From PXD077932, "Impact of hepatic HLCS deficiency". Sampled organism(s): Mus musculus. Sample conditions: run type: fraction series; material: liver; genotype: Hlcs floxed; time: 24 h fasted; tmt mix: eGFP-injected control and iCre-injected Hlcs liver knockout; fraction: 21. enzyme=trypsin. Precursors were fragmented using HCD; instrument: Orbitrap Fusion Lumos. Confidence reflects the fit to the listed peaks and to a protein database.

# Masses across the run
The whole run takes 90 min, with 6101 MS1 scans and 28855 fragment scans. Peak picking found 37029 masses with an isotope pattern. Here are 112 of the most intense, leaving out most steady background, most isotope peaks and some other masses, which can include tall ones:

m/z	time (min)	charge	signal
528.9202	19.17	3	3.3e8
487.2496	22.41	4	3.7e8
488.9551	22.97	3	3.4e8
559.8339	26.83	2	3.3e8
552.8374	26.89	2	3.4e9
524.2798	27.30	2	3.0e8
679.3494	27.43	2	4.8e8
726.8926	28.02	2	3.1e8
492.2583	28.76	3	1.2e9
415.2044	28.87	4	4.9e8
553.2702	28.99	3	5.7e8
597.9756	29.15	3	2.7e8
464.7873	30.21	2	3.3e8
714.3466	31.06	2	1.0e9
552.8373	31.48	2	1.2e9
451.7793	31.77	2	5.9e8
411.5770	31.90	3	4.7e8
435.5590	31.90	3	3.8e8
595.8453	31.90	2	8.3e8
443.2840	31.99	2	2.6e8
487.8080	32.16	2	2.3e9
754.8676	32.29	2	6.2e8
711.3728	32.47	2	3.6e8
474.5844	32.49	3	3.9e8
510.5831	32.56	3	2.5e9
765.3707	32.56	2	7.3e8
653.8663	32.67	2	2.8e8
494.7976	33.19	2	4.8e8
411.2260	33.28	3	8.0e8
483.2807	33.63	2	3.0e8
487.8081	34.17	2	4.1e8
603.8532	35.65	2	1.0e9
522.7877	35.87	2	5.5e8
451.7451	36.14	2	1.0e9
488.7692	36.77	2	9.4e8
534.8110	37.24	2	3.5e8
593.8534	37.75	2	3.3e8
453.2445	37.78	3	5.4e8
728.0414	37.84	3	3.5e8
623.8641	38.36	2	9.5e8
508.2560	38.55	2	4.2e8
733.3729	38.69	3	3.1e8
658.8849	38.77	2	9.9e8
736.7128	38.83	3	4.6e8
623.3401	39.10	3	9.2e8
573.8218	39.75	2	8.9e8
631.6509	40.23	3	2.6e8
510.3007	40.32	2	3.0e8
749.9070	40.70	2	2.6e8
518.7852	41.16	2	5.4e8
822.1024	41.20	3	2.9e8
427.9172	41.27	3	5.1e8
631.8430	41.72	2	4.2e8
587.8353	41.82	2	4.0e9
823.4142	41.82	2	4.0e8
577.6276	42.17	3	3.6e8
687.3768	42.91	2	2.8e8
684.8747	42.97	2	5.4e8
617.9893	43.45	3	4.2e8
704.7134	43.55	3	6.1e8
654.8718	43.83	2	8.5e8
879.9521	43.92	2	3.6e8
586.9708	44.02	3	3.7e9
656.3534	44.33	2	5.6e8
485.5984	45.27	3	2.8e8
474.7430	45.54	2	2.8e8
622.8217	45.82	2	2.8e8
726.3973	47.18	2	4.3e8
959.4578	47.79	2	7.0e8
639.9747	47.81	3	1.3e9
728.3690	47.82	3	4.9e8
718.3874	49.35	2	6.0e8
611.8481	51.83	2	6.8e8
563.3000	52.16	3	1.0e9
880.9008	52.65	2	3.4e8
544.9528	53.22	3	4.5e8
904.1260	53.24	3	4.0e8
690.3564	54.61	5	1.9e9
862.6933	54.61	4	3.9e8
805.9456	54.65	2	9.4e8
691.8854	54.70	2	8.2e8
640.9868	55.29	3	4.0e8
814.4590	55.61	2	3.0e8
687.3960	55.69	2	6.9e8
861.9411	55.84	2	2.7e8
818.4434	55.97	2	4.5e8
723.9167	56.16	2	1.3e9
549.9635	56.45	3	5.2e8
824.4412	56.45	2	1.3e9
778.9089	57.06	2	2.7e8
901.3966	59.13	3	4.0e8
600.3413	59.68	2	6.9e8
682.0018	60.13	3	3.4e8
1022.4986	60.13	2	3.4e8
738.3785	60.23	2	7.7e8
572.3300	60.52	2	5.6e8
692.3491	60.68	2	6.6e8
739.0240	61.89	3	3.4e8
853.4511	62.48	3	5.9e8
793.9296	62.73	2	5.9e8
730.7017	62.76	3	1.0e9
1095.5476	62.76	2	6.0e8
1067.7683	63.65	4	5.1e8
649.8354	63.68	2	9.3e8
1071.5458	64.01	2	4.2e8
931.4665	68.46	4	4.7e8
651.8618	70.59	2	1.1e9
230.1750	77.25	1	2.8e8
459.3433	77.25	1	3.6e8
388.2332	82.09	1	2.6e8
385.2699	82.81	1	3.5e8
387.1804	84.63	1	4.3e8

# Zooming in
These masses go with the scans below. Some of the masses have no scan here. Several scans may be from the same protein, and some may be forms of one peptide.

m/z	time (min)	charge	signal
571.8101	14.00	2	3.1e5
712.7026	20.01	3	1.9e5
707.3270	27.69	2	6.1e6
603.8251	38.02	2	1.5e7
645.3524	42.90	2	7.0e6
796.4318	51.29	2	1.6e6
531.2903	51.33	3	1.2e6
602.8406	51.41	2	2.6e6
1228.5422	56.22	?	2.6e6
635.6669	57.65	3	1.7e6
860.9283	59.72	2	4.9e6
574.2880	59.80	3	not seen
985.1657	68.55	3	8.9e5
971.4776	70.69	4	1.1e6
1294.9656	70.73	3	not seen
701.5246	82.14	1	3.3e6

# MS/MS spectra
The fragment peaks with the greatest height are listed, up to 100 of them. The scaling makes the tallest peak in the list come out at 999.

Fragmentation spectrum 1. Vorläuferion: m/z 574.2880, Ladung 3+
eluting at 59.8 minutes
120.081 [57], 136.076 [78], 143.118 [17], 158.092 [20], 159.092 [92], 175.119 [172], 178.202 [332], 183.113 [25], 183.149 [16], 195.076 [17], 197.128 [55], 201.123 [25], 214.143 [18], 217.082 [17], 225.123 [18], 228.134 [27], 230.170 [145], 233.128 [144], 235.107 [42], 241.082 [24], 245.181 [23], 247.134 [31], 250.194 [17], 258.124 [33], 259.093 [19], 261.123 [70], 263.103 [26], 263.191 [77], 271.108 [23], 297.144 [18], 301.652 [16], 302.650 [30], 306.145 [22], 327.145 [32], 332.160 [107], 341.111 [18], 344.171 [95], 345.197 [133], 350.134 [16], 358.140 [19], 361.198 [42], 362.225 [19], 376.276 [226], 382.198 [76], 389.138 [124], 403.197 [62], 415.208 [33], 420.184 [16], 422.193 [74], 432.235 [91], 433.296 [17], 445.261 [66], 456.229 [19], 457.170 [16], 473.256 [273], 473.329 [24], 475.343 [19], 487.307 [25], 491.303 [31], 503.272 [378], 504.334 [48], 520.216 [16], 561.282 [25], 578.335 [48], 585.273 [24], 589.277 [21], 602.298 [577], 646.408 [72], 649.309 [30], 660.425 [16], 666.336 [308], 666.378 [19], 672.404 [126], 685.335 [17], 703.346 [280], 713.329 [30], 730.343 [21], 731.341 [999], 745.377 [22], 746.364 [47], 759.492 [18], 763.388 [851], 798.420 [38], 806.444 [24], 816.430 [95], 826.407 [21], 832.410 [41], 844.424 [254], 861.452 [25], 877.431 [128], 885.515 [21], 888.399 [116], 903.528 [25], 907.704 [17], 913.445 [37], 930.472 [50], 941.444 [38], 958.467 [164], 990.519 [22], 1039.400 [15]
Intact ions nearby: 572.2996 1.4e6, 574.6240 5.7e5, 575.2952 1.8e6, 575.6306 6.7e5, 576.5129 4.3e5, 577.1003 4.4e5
Peptide: [+229.1629]-DQEELNPYAAWR 99%
Assignments: 175.119 -> y1 +R, 361.198 -> y2 +W, 432.235 -> y3 +A, 503.272 -> y4 +A, 666.336 -> y5 +Y, 763.388 -> y6 +P, 382.198 -> y6^2, 877.431 -> y7 +N, 990.519 -> y8 +L, 345.197 -> b1 +[+229.1629]-D, 473.256 -> b2 +Q, 602.298 -> b3 +E, 731.341 -> b4 +E, 844.424 -> b5 +L, 958.467 -> b6 +N, 158.092 -> y1-17, 344.171 -> y2-17, 415.208 -> y3-17, 649.309 -> y5-17, 746.364 -> y6-17, 456.229 -> b2-17, 585.273 -> b3-17, 713.329 -> b4-18, 826.407 -> b5-18, 941.444 -> b6-17, 445.261 -> a2, 703.346 -> a4, 816.430 -> a5, 930.472 -> a6, 228.134 -> int. LN, 233.128 -> int. PY-28, 235.107 -> int. YA, 241.082 -> int. EE-18, 258.124 -> int. AW, 259.093 -> int. EE, 261.123 -> int. PY, 306.145 -> int. YAA, 332.160 -> int. PYA, 403.197 -> int. PYAA, 589.277 -> int. PYAAW, 136.076 -> Imm-Y, 159.092 -> Imm-W, 230.170 -> intact tag

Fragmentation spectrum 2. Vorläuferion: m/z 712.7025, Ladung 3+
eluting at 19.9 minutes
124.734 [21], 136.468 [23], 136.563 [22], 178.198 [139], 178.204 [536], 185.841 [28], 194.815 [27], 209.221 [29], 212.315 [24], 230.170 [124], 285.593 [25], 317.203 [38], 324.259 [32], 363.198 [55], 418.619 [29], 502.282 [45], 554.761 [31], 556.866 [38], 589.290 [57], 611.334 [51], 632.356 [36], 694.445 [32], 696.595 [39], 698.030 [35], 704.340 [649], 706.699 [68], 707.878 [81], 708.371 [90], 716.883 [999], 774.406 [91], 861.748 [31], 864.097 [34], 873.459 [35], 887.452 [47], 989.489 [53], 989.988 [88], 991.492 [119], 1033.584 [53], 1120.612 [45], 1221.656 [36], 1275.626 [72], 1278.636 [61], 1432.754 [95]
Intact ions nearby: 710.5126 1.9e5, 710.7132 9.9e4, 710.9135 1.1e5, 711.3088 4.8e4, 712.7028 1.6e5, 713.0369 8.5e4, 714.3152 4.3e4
Peptide: [+229.1629]-SANSDPNTSSK[+229.1629]PESTR 99%
Assignments: 363.198 -> y3 +STR, 589.290 -> y5 +PE, 1033.584 -> y7 +SK[+229.1629], 1120.612 -> y8 +S, 1221.656 -> y9 +T, 611.334 -> y9^2, 1432.754 -> y11 +PN, 716.883 -> y11^2, 317.203 -> b1 +[+229.1629]-S, 502.282 -> b3 +AN, 704.340 -> b5 +SD, 774.406 -> b11^2, 887.452 -> b13^2 +PE, 707.878 -> y11-18^2, 708.371 -> y11-17^2, 706.699 -> precursor-18^3, 230.170 -> intact tag

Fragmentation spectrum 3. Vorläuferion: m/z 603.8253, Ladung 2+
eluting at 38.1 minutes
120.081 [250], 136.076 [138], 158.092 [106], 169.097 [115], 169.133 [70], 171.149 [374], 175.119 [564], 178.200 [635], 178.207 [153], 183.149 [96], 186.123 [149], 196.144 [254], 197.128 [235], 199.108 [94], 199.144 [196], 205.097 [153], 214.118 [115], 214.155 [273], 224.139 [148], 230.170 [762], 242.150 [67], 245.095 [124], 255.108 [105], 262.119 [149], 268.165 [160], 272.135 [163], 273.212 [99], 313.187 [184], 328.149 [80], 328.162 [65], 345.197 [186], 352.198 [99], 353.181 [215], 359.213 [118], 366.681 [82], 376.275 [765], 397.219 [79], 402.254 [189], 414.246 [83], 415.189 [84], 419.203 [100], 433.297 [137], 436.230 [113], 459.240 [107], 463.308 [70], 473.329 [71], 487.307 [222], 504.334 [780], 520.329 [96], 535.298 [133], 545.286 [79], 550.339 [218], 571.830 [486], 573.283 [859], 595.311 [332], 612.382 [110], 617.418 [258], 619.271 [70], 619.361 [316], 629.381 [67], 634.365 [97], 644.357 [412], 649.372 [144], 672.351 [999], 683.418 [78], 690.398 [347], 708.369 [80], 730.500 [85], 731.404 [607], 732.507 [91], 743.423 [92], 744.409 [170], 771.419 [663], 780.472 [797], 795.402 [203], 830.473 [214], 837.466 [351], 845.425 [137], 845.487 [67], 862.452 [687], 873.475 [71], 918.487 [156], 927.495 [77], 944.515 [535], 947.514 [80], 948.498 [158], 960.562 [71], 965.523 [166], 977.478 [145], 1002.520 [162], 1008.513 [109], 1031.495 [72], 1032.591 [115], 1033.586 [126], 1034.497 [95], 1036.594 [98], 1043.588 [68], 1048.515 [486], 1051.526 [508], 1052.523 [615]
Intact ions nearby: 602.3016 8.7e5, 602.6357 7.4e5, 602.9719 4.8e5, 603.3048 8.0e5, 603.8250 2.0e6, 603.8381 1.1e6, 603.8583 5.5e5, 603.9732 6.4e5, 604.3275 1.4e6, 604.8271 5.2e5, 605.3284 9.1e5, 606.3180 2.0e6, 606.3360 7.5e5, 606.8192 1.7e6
Peptide: [+229.1629]-DNNVVFNR 99%
Assignments: 175.119 -> y1 +R, 436.230 -> y3 +FN, 535.298 -> y4 +V, 634.365 -> y5 +V, 862.452 -> y7 +NN, 345.197 -> b1 +[+229.1629]-D, 459.240 -> b2 +N, 573.283 -> b3 +N, 672.351 -> b4 +V, 771.419 -> b5 +V, 918.487 -> b6 +F, 158.092 -> y1-17, 272.135 -> y2-17, 419.203 -> y3-17, 845.425 -> y7-17, 545.286 -> a3, 644.357 -> a4, 743.423 -> a5, 595.311 -> precursor-17^2, 313.187 -> int. NVV, 328.162 -> int. NNV, 120.081 -> Imm-F, 230.170 -> intact tag

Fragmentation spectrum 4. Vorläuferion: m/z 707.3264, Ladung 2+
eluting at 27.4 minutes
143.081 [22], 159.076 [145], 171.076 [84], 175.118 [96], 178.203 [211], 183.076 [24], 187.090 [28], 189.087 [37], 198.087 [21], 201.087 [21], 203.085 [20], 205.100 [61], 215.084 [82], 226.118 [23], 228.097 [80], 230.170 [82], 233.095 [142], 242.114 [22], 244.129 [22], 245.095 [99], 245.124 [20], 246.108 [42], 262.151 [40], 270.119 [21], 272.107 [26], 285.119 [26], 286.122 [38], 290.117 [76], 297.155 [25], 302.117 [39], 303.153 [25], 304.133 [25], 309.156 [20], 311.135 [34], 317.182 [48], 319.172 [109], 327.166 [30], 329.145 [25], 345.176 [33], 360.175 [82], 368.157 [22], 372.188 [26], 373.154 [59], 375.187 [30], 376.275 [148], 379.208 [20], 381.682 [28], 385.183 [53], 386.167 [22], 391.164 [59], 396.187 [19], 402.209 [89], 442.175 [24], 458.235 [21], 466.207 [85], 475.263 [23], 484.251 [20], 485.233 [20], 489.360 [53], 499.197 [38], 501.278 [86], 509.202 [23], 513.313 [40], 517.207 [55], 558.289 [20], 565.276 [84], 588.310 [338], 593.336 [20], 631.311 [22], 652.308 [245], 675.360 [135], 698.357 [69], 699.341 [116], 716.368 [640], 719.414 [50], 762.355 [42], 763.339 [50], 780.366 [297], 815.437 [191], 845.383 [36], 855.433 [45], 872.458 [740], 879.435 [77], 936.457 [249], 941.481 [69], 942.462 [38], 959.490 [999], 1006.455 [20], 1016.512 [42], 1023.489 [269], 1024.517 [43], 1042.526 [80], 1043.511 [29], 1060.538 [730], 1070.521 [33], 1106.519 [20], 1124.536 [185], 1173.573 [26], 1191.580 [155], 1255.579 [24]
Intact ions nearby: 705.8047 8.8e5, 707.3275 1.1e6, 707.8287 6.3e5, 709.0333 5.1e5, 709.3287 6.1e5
Peptide: SAMTSGVQSVM[+15.9949]GSR 99%
Assignments: 175.118 -> y1 +R, 262.151 -> y2 +S, 319.172 -> y3 +G, 466.207 -> y4 +M[+15.9949], 565.276 -> y5 +V, 652.308 -> y6 +S, 780.366 -> y7 +Q, 879.435 -> y8 +V, 936.457 -> y9 +G, 1023.489 -> y10 +S, 1124.536 -> y11 +T, 1255.579 -> y12 +M, 159.076 -> b2 +SA, 290.117 -> b3 +M, 391.164 -> b4 +T, 245.124 -> y2-17, 402.209 -> y4-64, 501.278 -> y5-64, 588.310 -> y6-64, 716.368 -> y7-64, 763.339 -> y7-17, 381.682 -> y7-18^2, 815.437 -> y8-64, 872.458 -> y9-64, 959.490 -> y10-64, 1006.455 -> y10-17, 1060.538 -> y11-64, 1106.519 -> y11-18, 1191.580 -> y12-64, 272.107 -> b3-18, 373.154 -> b4-18, 517.207 -> b6-18, 226.118 -> int. SGV-18, 228.097 -> int. TSG-18, 244.129 -> int. SGV, 246.108 -> int. TSG, 286.122 -> int. AMT-18, 304.133 -> int. AMT, 345.176 -> int. TSGV, 372.188 -> int. SGVQ

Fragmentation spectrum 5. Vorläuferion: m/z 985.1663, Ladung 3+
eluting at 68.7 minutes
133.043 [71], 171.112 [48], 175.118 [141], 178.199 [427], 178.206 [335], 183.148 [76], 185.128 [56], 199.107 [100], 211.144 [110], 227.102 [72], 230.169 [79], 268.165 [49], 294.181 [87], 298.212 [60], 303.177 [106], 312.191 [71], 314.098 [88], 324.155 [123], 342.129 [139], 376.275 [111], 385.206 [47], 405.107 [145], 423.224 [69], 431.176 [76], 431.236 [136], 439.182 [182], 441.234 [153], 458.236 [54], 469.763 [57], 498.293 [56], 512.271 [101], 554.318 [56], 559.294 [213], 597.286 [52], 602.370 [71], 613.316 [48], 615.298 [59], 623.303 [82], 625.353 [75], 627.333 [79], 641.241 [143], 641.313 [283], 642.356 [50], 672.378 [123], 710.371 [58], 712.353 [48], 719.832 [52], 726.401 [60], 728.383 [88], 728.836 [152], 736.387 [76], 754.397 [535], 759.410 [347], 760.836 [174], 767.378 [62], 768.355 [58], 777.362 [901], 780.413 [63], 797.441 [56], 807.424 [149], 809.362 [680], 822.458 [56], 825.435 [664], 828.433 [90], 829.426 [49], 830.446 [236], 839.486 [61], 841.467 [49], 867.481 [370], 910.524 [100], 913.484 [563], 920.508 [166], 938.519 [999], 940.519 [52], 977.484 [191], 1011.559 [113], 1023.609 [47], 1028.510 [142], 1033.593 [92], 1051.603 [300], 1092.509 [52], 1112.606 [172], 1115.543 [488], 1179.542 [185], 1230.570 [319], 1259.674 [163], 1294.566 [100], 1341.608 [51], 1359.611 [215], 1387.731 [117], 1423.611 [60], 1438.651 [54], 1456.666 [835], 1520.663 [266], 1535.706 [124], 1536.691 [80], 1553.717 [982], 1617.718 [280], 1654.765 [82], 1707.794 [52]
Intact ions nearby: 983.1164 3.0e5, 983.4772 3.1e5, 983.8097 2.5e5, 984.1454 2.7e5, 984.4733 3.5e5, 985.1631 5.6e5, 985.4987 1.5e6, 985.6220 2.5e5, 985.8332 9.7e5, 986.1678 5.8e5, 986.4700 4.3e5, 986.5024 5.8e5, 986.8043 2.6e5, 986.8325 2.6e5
Peptide: LPLTEAELALIATPPEDSDM[+15.9949]ASLQQQR 98%
Assignments: 175.118 -> y1 +R, 303.177 -> y2 +Q, 431.236 -> y3 +Q, 559.294 -> y4 +Q, 672.378 -> y5 +L, 759.410 -> y6 +S, 830.446 -> y7 +A, 977.484 -> y8 +M[+15.9949], 1092.509 -> y9 +D, 1179.542 -> y10 +S, 1294.566 -> y11 +D, 1423.611 -> y12 +E, 1520.663 -> y13 +P, 760.836 -> y13^2, 1617.718 -> y14 +P, 809.362 -> y14^2, 211.144 -> b2 +LP, 554.318 -> b5 +LTE, 625.353 -> b6 +A, 754.397 -> b7 +E, 867.481 -> b8 +L, 938.519 -> b9 +A, 1051.603 -> b10 +L, 913.484 -> y8-64, 1028.510 -> y9-64, 1115.543 -> y10-64, 1230.570 -> y11-64, 1359.611 -> y12-64, 1456.666 -> y13-64, 728.836 -> y13-64^2, 1553.717 -> y14-64, 777.362 -> y14-64^2, 1654.765 -> y15-64, 736.387 -> b7-18, 920.508 -> b9-18, 1033.593 -> b10-18, 183.148 -> a2, 726.401 -> a7, 839.486 -> a8, 910.524 -> a9, 1023.609 -> a10, 294.181 -> int. PLT-18, 298.212 -> int. LAL, 312.191 -> int. PLT, 324.155 -> int. PPE, 342.129 -> int. PED, 385.206 -> int. AELA, 431.176 -> int. TEAE, 439.182 -> int. PPED, 441.234 -> int. PLTE, 512.271 -> int. PLTEA, 641.241 -> int. PPEDSD, 641.313 -> int. PLTEAE

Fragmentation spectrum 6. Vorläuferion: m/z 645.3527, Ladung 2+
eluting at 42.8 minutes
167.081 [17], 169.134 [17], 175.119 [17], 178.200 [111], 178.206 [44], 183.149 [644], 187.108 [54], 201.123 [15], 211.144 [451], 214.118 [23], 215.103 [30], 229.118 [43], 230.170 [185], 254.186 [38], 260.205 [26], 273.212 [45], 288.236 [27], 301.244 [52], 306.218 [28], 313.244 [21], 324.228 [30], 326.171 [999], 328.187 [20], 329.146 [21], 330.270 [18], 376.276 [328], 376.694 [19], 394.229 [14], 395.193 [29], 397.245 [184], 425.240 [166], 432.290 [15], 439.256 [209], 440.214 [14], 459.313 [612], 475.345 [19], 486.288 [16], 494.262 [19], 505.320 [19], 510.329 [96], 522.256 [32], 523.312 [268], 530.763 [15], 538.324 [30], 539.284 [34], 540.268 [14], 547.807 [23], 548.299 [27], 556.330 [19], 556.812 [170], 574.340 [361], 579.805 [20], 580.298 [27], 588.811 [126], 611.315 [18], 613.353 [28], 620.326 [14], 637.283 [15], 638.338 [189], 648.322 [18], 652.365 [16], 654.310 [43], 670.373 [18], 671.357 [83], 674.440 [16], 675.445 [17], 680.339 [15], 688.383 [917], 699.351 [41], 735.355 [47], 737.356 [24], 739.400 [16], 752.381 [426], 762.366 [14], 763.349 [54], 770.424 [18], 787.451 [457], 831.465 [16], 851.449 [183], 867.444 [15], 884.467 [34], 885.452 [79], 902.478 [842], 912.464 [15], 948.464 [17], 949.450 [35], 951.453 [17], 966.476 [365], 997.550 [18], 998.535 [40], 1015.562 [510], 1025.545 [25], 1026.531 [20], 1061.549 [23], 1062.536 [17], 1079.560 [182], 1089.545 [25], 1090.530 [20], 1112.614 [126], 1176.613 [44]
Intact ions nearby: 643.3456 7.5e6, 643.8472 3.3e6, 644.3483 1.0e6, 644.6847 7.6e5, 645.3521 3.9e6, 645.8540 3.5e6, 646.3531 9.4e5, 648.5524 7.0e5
Peptide: IPLDVNDM[+15.9949]K[+229.1629] 99%
Assignments: 376.276 -> y1 +K[+229.1629], 523.312 -> y2 +M[+15.9949], 638.338 -> y3 +D, 752.381 -> y4 +N, 376.694 -> y4^2, 851.449 -> y5 +V, 966.476 -> y6 +D, 1079.560 -> y7 +L, 1176.613 -> y8 +P, 588.811 -> y8^2, 211.144 -> b2 +IP, 324.228 -> b3 +L, 439.256 -> b4 +D, 538.324 -> b5 +V, 652.365 -> b6 +N, 459.313 -> y2-64, 574.340 -> y3-64, 620.326 -> y3-18, 688.383 -> y4-64, 735.355 -> y4-17, 787.451 -> y5-64, 902.478 -> y6-64, 948.464 -> y6-18, 949.450 -> y6-17, 1015.562 -> y7-64, 1061.549 -> y7-18, 1062.536 -> y7-17, 1112.614 -> y8-64, 556.812 -> y8-64^2, 579.805 -> y8-18^2, 580.298 -> y8-17^2, 306.218 -> b3-18, 183.149 -> a2, 510.329 -> a5, 613.353 -> precursor-64^2, 326.171 -> int. PLD, 328.187 -> int. LDV, 329.146 -> int. DVN, 425.240 -> int. PLDV, 539.284 -> int. PLDVN, 654.310 -> int. PLDVND, 230.170 -> intact tag

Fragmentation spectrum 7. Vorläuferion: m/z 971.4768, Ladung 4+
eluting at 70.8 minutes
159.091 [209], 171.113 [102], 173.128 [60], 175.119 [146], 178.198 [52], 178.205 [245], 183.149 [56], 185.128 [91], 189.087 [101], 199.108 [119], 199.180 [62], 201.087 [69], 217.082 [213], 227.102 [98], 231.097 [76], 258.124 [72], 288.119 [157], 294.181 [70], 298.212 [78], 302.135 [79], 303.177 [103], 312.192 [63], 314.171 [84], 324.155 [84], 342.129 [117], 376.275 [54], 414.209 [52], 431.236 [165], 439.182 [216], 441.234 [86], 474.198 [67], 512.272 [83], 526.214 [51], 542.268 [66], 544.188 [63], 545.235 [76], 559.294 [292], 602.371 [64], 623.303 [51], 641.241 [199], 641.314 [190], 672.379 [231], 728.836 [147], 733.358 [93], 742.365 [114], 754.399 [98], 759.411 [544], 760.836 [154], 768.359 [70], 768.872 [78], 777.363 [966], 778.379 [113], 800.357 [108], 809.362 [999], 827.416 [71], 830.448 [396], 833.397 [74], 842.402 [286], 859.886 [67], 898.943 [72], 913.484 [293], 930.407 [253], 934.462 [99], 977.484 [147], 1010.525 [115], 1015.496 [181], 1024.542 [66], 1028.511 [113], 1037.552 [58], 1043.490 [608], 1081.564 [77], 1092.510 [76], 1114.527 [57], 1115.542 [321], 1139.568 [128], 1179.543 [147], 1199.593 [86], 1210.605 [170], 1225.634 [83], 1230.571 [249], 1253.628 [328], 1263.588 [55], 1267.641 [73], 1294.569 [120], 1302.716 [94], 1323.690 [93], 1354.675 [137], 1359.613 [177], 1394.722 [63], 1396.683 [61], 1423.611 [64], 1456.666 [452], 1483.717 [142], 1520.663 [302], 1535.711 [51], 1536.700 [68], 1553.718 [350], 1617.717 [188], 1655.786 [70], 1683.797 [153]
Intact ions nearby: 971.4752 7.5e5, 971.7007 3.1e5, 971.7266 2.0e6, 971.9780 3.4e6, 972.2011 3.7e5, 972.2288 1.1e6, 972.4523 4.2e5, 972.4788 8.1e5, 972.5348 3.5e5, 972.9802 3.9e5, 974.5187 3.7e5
Relative to scan 5, this peptide measures about 929.40 Da heavier. Shared peaks include that scan's y9, y10, y11, y12, y13, y13^2, y14 and y14^2. Shifted by that mass: that scan's b5 to 1483.717 (b13 here), b7 to 1683.797 (b15 here).
Peptide: SEAWADNRLPLTEAELALIATPPEDSDM[+15.9949]ASLQQQR 99%
Assignments: 175.119 -> y1 +R, 303.177 -> y2 +Q, 431.236 -> y3 +Q, 559.294 -> y4 +Q, 672.379 -> y5 +L, 759.411 -> y6 +S, 830.448 -> y7 +A, 977.484 -> y8 +M[+15.9949], 1092.510 -> y9 +D, 1179.543 -> y10 +S, 1294.569 -> y11 +D, 1423.611 -> y12 +E, 1520.663 -> y13 +P, 760.836 -> y13^2, 1617.717 -> y14 +P, 809.362 -> y14^2, 859.886 -> y15^2 +T, 217.082 -> b2 +SE, 288.119 -> b3 +A, 474.198 -> b4 +W, 545.235 -> b5 +A, 930.407 -> b8 +DNR, 1043.490 -> b9 +L, 1253.628 -> b11 +PL, 1354.675 -> b12 +T, 1483.717 -> b13 +E, 742.365 -> b13^2, 1683.797 -> b15 +AE, 842.402 -> b15^2, 898.943 -> b16^2 +L, 934.462 -> b17^2 +A, 414.209 -> y3-17, 542.268 -> y4-17, 913.484 -> y8-64, 1028.511 -> y9-64, 1115.542 -> y10-64, 1230.571 -> y11-64, 1359.613 -> y12-64, 1456.666 -> y13-64, 728.836 -> y13-64^2, 1553.718 -> y14-64, 777.363 -> y14-64^2, 800.357 -> y14-18^2, 733.358 -> b13-18^2, 768.872 -> b14-18^2, 833.397 -> b15-18^2, 189.087 -> a2, 1015.496 -> a9, 1225.634 -> a11, 171.113 -> int. TP-28, 185.128 -> int. LA, 199.108 -> int. TP, 201.087 -> int. EA, 227.102 -> int. PE, 231.097 -> int. TE, 258.124 -> int. AW, 294.181 -> int. PLT-18, 298.212 -> int. LAL, 302.135 -> int. TEA, 312.192 -> int. PLT, 314.171 -> int. AEL, 324.155 -> int. PPE, 342.129 -> int. PED, 439.182 -> int. PPED, 441.234 -> int. PLTE, 512.272 -> int. PLTEA, 526.214 -> int. PPEDS, 544.188 -> int. PEDSD, 641.241 -> int. PPEDSD, 641.314 -> int. PLTEAE, 159.091 -> Imm-W

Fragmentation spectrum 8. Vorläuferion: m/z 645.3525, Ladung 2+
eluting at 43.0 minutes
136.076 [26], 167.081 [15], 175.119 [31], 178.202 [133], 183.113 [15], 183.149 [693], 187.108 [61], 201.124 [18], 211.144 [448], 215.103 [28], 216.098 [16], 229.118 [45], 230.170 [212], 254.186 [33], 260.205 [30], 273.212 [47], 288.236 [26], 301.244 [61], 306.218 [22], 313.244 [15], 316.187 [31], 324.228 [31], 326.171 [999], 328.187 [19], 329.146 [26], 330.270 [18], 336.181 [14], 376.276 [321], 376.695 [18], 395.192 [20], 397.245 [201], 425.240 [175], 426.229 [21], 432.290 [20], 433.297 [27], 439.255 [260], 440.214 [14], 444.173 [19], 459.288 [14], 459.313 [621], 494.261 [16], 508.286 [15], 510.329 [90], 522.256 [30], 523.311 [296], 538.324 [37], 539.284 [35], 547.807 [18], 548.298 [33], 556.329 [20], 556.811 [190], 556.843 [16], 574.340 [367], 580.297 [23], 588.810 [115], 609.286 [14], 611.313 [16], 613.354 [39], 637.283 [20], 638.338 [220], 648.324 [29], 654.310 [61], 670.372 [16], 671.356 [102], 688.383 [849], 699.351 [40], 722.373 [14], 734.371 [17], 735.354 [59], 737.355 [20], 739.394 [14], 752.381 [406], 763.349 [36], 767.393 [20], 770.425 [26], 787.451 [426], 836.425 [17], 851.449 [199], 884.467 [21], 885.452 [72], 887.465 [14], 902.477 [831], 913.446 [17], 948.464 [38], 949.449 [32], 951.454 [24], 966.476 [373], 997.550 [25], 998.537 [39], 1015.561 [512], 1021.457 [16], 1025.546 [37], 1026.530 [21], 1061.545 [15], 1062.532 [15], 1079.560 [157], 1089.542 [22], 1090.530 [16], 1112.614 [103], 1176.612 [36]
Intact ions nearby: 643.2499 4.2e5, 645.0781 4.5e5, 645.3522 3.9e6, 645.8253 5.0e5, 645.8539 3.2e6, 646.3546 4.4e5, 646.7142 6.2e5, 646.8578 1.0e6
Same precursor as scan 6 and at about the same time. Shared peaks include that scan's y3, y4, y4^2, y5, y6, y7, y8 and y8^2.
Peptide: IPLDVNDM[+15.9949]K[+229.1629] 99%
Assignments: 376.276 -> y1 +K[+229.1629], 523.311 -> y2 +M[+15.9949], 638.338 -> y3 +D, 752.381 -> y4 +N, 376.695 -> y4^2, 851.449 -> y5 +V, 426.229 -> y5^2, 966.476 -> y6 +D, 1079.560 -> y7 +L, 1176.612 -> y8 +P, 588.810 -> y8^2, 211.144 -> b2 +IP, 324.228 -> b3 +L, 439.255 -> b4 +D, 538.324 -> b5 +V, 767.393 -> b7 +ND, 459.313 -> y2-64, 574.340 -> y3-64, 688.383 -> y4-64, 734.371 -> y4-18, 735.354 -> y4-17, 787.451 -> y5-64, 902.477 -> y6-64, 948.464 -> y6-18, 949.449 -> y6-17, 1015.561 -> y7-64, 1061.545 -> y7-18, 1062.532 -> y7-17, 1112.614 -> y8-64, 556.811 -> y8-64^2, 580.297 -> y8-17^2, 306.218 -> b3-18, 183.149 -> a2, 510.329 -> a5, 739.394 -> a7, 613.354 -> precursor-64^2, 326.171 -> int. PLD, 328.187 -> int. LDV, 329.146 -> int. DVN, 425.240 -> int. PLDV, 444.173 -> int. DVND, 539.284 -> int. PLDVN, 654.310 -> int. PLDVND, 230.170 -> intact tag

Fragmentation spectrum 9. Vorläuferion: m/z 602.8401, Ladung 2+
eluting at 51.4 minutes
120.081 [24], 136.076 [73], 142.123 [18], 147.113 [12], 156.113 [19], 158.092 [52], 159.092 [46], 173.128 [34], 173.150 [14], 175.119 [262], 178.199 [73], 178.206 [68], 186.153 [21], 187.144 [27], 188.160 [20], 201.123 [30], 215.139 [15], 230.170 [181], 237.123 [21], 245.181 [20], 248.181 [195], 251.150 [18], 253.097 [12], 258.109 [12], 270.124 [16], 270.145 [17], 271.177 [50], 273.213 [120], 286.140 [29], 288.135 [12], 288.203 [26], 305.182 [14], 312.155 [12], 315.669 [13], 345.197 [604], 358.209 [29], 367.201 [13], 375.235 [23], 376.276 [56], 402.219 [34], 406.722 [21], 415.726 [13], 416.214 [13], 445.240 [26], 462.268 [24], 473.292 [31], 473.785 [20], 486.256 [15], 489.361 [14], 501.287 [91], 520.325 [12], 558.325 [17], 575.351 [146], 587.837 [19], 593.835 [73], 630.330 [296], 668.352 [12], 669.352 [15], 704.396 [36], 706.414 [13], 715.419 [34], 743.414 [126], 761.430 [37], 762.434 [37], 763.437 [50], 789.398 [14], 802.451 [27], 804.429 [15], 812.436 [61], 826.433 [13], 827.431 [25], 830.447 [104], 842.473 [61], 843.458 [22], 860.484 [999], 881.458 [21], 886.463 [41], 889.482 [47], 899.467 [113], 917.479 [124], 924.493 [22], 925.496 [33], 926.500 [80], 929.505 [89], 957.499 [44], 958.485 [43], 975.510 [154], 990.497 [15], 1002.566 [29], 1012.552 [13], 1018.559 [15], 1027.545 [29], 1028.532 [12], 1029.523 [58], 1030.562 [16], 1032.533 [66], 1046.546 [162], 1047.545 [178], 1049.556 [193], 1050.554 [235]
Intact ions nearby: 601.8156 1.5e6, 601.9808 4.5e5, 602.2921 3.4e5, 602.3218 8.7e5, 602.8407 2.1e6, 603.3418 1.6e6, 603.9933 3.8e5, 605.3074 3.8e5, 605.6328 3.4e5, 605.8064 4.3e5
Peptide: [+229.1629]-N[+0.9840]GVELSSLR 99%
Assignments: 175.119 -> y1 +R, 288.203 -> y2 +L, 375.235 -> y3 +S, 462.268 -> y4 +S, 575.351 -> y5 +L, 704.396 -> y6 +E, 860.484 -> y8 +GV, 345.197 -> b1 +[+229.1629]-N[+0.9840], 402.219 -> b2 +G, 501.287 -> b3 +V, 630.330 -> b4 +E, 743.414 -> b5 +L, 830.447 -> b6 +S, 917.479 -> b7 +S, 1030.562 -> b8 +L, 158.092 -> y1-17, 271.177 -> y2-17, 358.209 -> y3-17, 445.240 -> y4-17, 558.325 -> y5-17, 842.473 -> y8-18, 843.458 -> y8-17, 812.436 -> b6-18, 899.467 -> b7-18, 1012.552 -> b8-18, 473.292 -> a3, 715.419 -> a5, 802.451 -> a6, 889.482 -> a7, 1002.566 -> a8, 593.835 -> precursor-18^2, 173.128 -> int. LS-28, 201.123 -> int. LS, 286.140 -> int. GVE, 230.170 -> intact tag

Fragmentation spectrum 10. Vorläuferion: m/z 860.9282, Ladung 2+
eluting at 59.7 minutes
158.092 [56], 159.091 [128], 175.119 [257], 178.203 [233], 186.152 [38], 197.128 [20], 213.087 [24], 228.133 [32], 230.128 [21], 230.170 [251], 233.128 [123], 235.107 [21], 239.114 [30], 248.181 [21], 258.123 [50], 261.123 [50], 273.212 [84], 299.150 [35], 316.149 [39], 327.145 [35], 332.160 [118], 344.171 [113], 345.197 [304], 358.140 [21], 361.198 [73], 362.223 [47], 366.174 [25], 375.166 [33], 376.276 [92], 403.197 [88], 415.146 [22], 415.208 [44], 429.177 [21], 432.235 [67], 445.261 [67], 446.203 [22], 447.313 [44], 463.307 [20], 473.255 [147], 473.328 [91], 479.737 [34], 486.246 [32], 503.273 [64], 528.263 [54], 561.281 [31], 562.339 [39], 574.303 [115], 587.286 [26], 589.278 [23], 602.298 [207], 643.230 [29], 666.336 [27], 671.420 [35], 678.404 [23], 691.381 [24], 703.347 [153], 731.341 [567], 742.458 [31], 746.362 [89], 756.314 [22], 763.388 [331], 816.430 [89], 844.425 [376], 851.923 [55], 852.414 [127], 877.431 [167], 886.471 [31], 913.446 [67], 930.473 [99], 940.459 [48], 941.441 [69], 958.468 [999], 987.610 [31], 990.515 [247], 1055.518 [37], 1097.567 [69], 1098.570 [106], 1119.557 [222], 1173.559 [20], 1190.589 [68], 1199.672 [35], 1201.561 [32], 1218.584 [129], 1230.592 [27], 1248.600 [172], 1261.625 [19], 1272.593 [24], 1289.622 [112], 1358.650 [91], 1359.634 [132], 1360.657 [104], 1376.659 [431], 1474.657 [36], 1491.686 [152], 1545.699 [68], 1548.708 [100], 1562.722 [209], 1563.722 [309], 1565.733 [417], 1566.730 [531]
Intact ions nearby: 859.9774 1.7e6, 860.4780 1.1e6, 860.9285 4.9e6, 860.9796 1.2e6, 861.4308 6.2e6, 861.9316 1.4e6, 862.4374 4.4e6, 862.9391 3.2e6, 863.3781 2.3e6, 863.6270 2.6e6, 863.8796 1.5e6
Same neutral mass as scan 1, in a different charge state and at about the same time. Recurring here: that scan's y1, y2, y3, y4, y5, y6, y7 and y8.
Peptide: [+229.1629]-DQEELNPYAAWR 99%
Assignments: 175.119 -> y1 +R, 361.198 -> y2 +W, 432.235 -> y3 +A, 503.273 -> y4 +A, 666.336 -> y5 +Y, 763.388 -> y6 +P, 877.431 -> y7 +N, 990.515 -> y8 +L, 1119.557 -> y9 +E, 1248.600 -> y10 +E, 1376.659 -> y11 +Q, 345.197 -> b1 +[+229.1629]-D, 473.255 -> b2 +Q, 602.298 -> b3 +E, 731.341 -> b4 +E, 844.425 -> b5 +L, 958.468 -> b6 +N, 1055.518 -> b7 +P, 1218.584 -> b8 +Y, 1289.622 -> b9 +A, 1360.657 -> b10 +A, 158.092 -> y1-17, 344.171 -> y2-17, 415.208 -> y3-17, 486.246 -> y4-17, 746.362 -> y6-17, 1230.592 -> y10-18, 1358.650 -> y11-18, 1359.634 -> y11-17, 940.459 -> b6-18, 941.441 -> b6-17, 1201.561 -> b8-17, 1272.593 -> b9-17, 445.261 -> a2, 574.303 -> a3, 703.347 -> a4, 816.430 -> a5, 930.473 -> a6, 1190.589 -> a8, 1261.625 -> a9, 851.923 -> precursor-18^2, 852.414 -> precursor-17^2, 228.133 -> int. LN, 230.128 -> int. AW-28, 233.128 -> int. PY-28, 235.107 -> int. YA, 258.123 -> int. AW, 261.123 -> int. PY, 332.160 -> int. PYA, 375.166 -> int. NPY, 403.197 -> int. PYAA, 446.203 -> int. NPYA, 589.278 -> int. PYAAW, 159.091 -> Imm-W, 230.170 -> intact tag

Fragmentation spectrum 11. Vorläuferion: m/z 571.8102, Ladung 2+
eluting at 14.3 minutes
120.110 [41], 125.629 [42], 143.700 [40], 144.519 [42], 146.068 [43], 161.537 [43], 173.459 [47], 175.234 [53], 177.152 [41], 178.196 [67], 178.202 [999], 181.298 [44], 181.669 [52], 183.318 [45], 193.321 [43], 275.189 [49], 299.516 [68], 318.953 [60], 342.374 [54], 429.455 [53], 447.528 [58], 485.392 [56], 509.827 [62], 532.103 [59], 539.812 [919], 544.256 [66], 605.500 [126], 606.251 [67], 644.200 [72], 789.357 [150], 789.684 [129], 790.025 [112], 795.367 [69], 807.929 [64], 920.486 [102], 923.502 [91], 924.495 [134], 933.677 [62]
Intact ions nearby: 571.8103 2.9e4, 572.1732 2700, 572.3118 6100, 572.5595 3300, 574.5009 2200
Peptide: unassigned

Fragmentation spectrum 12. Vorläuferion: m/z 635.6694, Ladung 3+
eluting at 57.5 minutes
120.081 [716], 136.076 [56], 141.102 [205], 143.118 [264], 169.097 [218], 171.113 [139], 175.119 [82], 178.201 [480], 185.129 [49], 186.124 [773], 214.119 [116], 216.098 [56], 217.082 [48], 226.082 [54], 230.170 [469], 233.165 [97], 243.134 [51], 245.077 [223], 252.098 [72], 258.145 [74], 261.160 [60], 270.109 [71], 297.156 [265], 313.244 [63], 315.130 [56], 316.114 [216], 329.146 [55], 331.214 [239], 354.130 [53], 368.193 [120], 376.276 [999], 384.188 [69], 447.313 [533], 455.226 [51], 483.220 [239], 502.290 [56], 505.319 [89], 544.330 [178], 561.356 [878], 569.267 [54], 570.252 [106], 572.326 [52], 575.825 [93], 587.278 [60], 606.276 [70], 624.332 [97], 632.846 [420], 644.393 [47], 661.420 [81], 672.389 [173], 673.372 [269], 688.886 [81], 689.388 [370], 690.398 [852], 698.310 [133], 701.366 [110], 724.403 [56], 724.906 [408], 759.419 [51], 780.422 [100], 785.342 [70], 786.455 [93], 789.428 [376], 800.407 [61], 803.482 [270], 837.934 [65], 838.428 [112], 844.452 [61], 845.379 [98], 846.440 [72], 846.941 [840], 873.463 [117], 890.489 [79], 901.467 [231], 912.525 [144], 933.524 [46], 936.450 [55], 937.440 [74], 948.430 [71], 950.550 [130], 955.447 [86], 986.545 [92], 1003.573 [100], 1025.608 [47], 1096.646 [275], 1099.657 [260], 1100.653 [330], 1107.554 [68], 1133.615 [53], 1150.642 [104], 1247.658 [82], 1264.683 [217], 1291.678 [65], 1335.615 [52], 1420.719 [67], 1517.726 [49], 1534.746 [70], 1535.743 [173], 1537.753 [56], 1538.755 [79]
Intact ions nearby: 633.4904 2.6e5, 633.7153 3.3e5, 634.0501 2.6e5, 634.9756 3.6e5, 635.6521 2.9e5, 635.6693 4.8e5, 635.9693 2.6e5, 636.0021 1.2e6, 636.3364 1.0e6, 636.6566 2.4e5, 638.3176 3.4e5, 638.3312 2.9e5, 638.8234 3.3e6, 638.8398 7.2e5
Peptide: GLSPAQADSQFLENAK[+229.1629] 99%
Assignments: 376.276 -> y1 +K[+229.1629], 447.313 -> y2 +A, 561.356 -> y3 +N, 690.398 -> y4 +E, 803.482 -> y5 +L, 950.550 -> y6 +F, 171.113 -> b2 +GL, 258.145 -> b3 +S, 955.447 -> b10, 544.330 -> y3-17, 672.389 -> y4-18, 673.372 -> y4-17, 786.455 -> y5-17, 933.524 -> y6-17, 937.440 -> b10-18, 143.118 -> a2, 297.156 -> int. PAQ, 315.130 -> int. QAD, 368.193 -> int. PAQA, 384.188 -> int. SPAQ, 483.220 -> int. PAQAD, 570.252 -> int. PAQADS, 120.081 -> Imm-F, 230.170 -> intact tag

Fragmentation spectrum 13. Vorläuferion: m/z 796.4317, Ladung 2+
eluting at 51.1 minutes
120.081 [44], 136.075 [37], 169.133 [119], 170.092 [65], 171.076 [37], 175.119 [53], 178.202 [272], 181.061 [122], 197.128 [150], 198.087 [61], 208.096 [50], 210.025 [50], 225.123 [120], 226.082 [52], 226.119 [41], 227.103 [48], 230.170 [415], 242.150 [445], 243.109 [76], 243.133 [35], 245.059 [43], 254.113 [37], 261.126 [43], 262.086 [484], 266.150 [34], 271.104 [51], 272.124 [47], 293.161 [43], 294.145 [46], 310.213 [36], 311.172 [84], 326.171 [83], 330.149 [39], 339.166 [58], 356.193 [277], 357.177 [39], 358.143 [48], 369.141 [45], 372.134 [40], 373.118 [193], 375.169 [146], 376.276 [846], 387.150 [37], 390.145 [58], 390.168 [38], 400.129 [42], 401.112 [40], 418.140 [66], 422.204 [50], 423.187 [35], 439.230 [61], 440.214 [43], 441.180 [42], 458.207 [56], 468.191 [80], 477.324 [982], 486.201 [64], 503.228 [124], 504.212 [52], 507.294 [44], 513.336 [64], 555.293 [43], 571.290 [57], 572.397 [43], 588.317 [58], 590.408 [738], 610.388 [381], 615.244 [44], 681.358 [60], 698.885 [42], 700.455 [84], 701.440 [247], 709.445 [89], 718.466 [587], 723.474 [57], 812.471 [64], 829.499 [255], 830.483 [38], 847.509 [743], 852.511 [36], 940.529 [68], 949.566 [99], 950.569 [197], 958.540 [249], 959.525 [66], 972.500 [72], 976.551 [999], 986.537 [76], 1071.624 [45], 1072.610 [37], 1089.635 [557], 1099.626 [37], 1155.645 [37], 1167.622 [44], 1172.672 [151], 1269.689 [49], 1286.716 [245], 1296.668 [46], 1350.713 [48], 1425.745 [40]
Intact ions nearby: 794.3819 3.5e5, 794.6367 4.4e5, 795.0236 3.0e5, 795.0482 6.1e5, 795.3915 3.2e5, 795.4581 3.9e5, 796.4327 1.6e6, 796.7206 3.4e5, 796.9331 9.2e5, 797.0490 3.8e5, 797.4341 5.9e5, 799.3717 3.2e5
Peptide: LQNM[+15.9949]LEEQLTK[+229.1629] 99%
Assignments: 376.276 -> y1 +K[+229.1629], 477.324 -> y2 +T, 590.408 -> y3 +L, 718.466 -> y4 +Q, 847.509 -> y5 +E, 976.551 -> y6 +E, 1089.635 -> y7 +L, 1350.713 -> y9 +NM[+15.9949], 242.150 -> b2 +LQ, 356.193 -> b3 +N, 503.228 -> b4 +M[+15.9949], 572.397 -> y3-18, 700.455 -> y4-18, 701.440 -> y4-17, 829.499 -> y5-18, 830.483 -> y5-17, 958.540 -> y6-18, 959.525 -> y6-17, 1071.624 -> y7-18, 1072.610 -> y7-17, 1172.672 -> y8-64, 1286.716 -> y9-64, 225.123 -> b2-17, 339.166 -> b3-17, 439.230 -> b4-64, 486.201 -> b4-17, 681.358 -> b6-64, 243.109 -> int. QN, 243.133 -> int. LE, 261.126 -> int. M[+15.9949]L, 262.086 -> int. NM[+15.9949], 369.141 -> int. EEQ-18, 375.169 -> int. NM[+15.9949]L, 387.150 -> int. EEQ, 390.145 -> int. QNM[+15.9949], 390.168 -> int. M[+15.9949]LE, 504.212 -> int. NM[+15.9949]LE, 230.170 -> intact tag

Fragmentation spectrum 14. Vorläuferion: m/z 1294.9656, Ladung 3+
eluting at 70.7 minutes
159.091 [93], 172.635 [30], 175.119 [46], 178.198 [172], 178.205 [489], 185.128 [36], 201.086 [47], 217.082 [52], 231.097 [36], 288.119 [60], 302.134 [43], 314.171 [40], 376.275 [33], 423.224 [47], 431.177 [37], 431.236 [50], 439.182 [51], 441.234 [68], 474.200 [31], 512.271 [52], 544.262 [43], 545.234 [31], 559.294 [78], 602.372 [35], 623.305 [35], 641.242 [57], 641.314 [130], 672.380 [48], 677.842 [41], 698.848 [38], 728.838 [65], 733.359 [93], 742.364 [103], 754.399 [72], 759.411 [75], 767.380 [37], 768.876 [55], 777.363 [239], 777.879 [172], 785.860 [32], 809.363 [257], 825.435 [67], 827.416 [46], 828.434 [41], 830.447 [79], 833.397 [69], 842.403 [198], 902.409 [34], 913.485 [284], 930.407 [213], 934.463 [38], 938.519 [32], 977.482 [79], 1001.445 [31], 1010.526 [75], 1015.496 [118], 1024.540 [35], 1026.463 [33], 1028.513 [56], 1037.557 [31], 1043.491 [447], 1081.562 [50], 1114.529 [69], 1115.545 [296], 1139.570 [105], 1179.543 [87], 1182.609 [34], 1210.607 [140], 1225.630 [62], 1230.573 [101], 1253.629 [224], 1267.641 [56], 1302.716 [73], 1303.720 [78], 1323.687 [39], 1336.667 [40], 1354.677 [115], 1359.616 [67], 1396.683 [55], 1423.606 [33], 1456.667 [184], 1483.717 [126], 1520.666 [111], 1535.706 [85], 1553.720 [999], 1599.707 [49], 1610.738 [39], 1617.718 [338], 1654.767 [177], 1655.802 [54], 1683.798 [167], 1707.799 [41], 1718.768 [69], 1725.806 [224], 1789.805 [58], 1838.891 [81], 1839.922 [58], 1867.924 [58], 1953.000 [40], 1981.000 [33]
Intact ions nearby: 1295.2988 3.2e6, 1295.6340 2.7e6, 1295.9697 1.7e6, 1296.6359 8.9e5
The same neutral mass as scan 7, in a different charge state and at about the same time. The peaks in common include that scan's y6, y7, y8, y10, y12, y13, y14 and y14^2.
Peptide: SEAWADNRLPLTEAELALIATPPEDSDM[+15.9949]ASLQQQR 99%
Assignments: 175.119 -> y1 +R, 431.236 -> y3 +QQ, 559.294 -> y4 +Q, 672.380 -> y5 +L, 759.411 -> y6 +S, 830.447 -> y7 +A, 977.482 -> y8 +M[+15.9949], 1179.543 -> y10 +SD, 1423.606 -> y12 +ED, 1520.666 -> y13 +P, 1617.718 -> y14 +P, 809.363 -> y14^2, 1718.768 -> y15 +T, 1789.805 -> y16 +A, 217.082 -> b2 +SE, 288.119 -> b3 +A, 474.200 -> b4 +W, 545.234 -> b5 +A, 930.407 -> b8 +DNR, 1043.491 -> b9 +L, 1253.629 -> b11 +PL, 1354.677 -> b12 +T, 677.842 -> b12^2, 1483.717 -> b13 +E, 742.364 -> b13^2, 777.879 -> b14^2 +A, 1683.798 -> b15 +E, 842.403 -> b15^2, 1867.924 -> b17 +LA, 934.463 -> b17^2, 1981.000 -> b18 +L, 913.485 -> y8-64, 1028.513 -> y9-64, 1115.545 -> y10-64, 1230.573 -> y11-64, 1359.616 -> y12-64, 1456.667 -> y13-64, 1553.720 -> y14-64, 1599.707 -> y14-18, 777.363 -> y14-64^2, 1654.767 -> y15-64, 1725.806 -> y16-64, 1838.891 -> y17-64, 1026.463 -> b9-17, 1336.667 -> b12-18, 733.359 -> b13-18^2, 768.876 -> b14-18^2, 833.397 -> b15-18^2, 902.409 -> a8, 1015.496 -> a9, 1225.630 -> a11, 1655.802 -> a15, 1839.922 -> a17, 1953.000 -> a18, 185.128 -> int. LA, 201.086 -> int. EA, 231.097 -> int. TE, 302.134 -> int. TEA, 314.171 -> int. AEL, 431.177 -> int. TEAE, 439.182 -> int. PPED, 441.234 -> int. PLTE, 512.271 -> int. PLTEA, 641.242 -> int. PPEDSD, 641.314 -> int. PLTEAE, 159.091 -> Imm-W

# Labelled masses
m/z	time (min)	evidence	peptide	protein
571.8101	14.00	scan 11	unassigned	-
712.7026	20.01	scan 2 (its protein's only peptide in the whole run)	[+229.1629]-SANSDPNTSSK[+229.1629]PESTR	Gtf3c1 (rests on one peptide)
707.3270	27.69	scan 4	SAMTSGVQSVM[+15.9949]GSR	Plin3
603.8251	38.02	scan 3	[+229.1629]-DNNVVFNR	Timm44
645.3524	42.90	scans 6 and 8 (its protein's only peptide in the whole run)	IPLDVNDM[+15.9949]K[+229.1629]	Nfs1 (rests on one peptide)
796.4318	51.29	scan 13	LQNM[+15.9949]LEEQLTK[+229.1629]	Gripap1
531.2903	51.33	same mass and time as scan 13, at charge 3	LQNM[+15.9949]LEEQLTK[+229.1629]	Gripap1
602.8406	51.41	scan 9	[+229.1629]-N[+0.9840]GVELSSLR	Gripap1
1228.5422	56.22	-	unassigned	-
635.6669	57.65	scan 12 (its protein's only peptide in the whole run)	GLSPAQADSQFLENAK[+229.1629]	Epb41l2 (rests on one peptide)
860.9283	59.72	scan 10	[+229.1629]-DQEELNPYAAWR	Timm44
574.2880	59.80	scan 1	[+229.1629]-DQEELNPYAAWR	Timm44
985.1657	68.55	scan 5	LPLTEAELALIATPPEDSDM[+15.9949]ASLQQQR	Plin3
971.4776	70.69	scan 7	SEAWADNRLPLTEAELALIATPPEDSDM[+15.9949]ASLQQQR	Plin3
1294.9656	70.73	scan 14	SEAWADNRLPLTEAELALIATPPEDSDM[+15.9949]ASLQQQR	Plin3
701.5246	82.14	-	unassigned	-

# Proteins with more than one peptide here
- Scans 1, 3 and 10: 2 peptides of Mitochondrial import inner membrane translocase subunit TIM44 (Timm44, O35857). These scans cover residues 250-257 and 428-439 of its 452 residues.
- Scans 4, 5, 7 and 14: 3 peptides of Perilipin-3 (Plin3, Q9DBG5). These scans cover residues 171-184 and 200-234 of its 437 residues.
- Scans 9 and 13: 2 peptides of GRIP1-associated protein 1 (Gripap1, Q8VD04). These scans cover residues 34-42 and 760-770 of its 806 residues.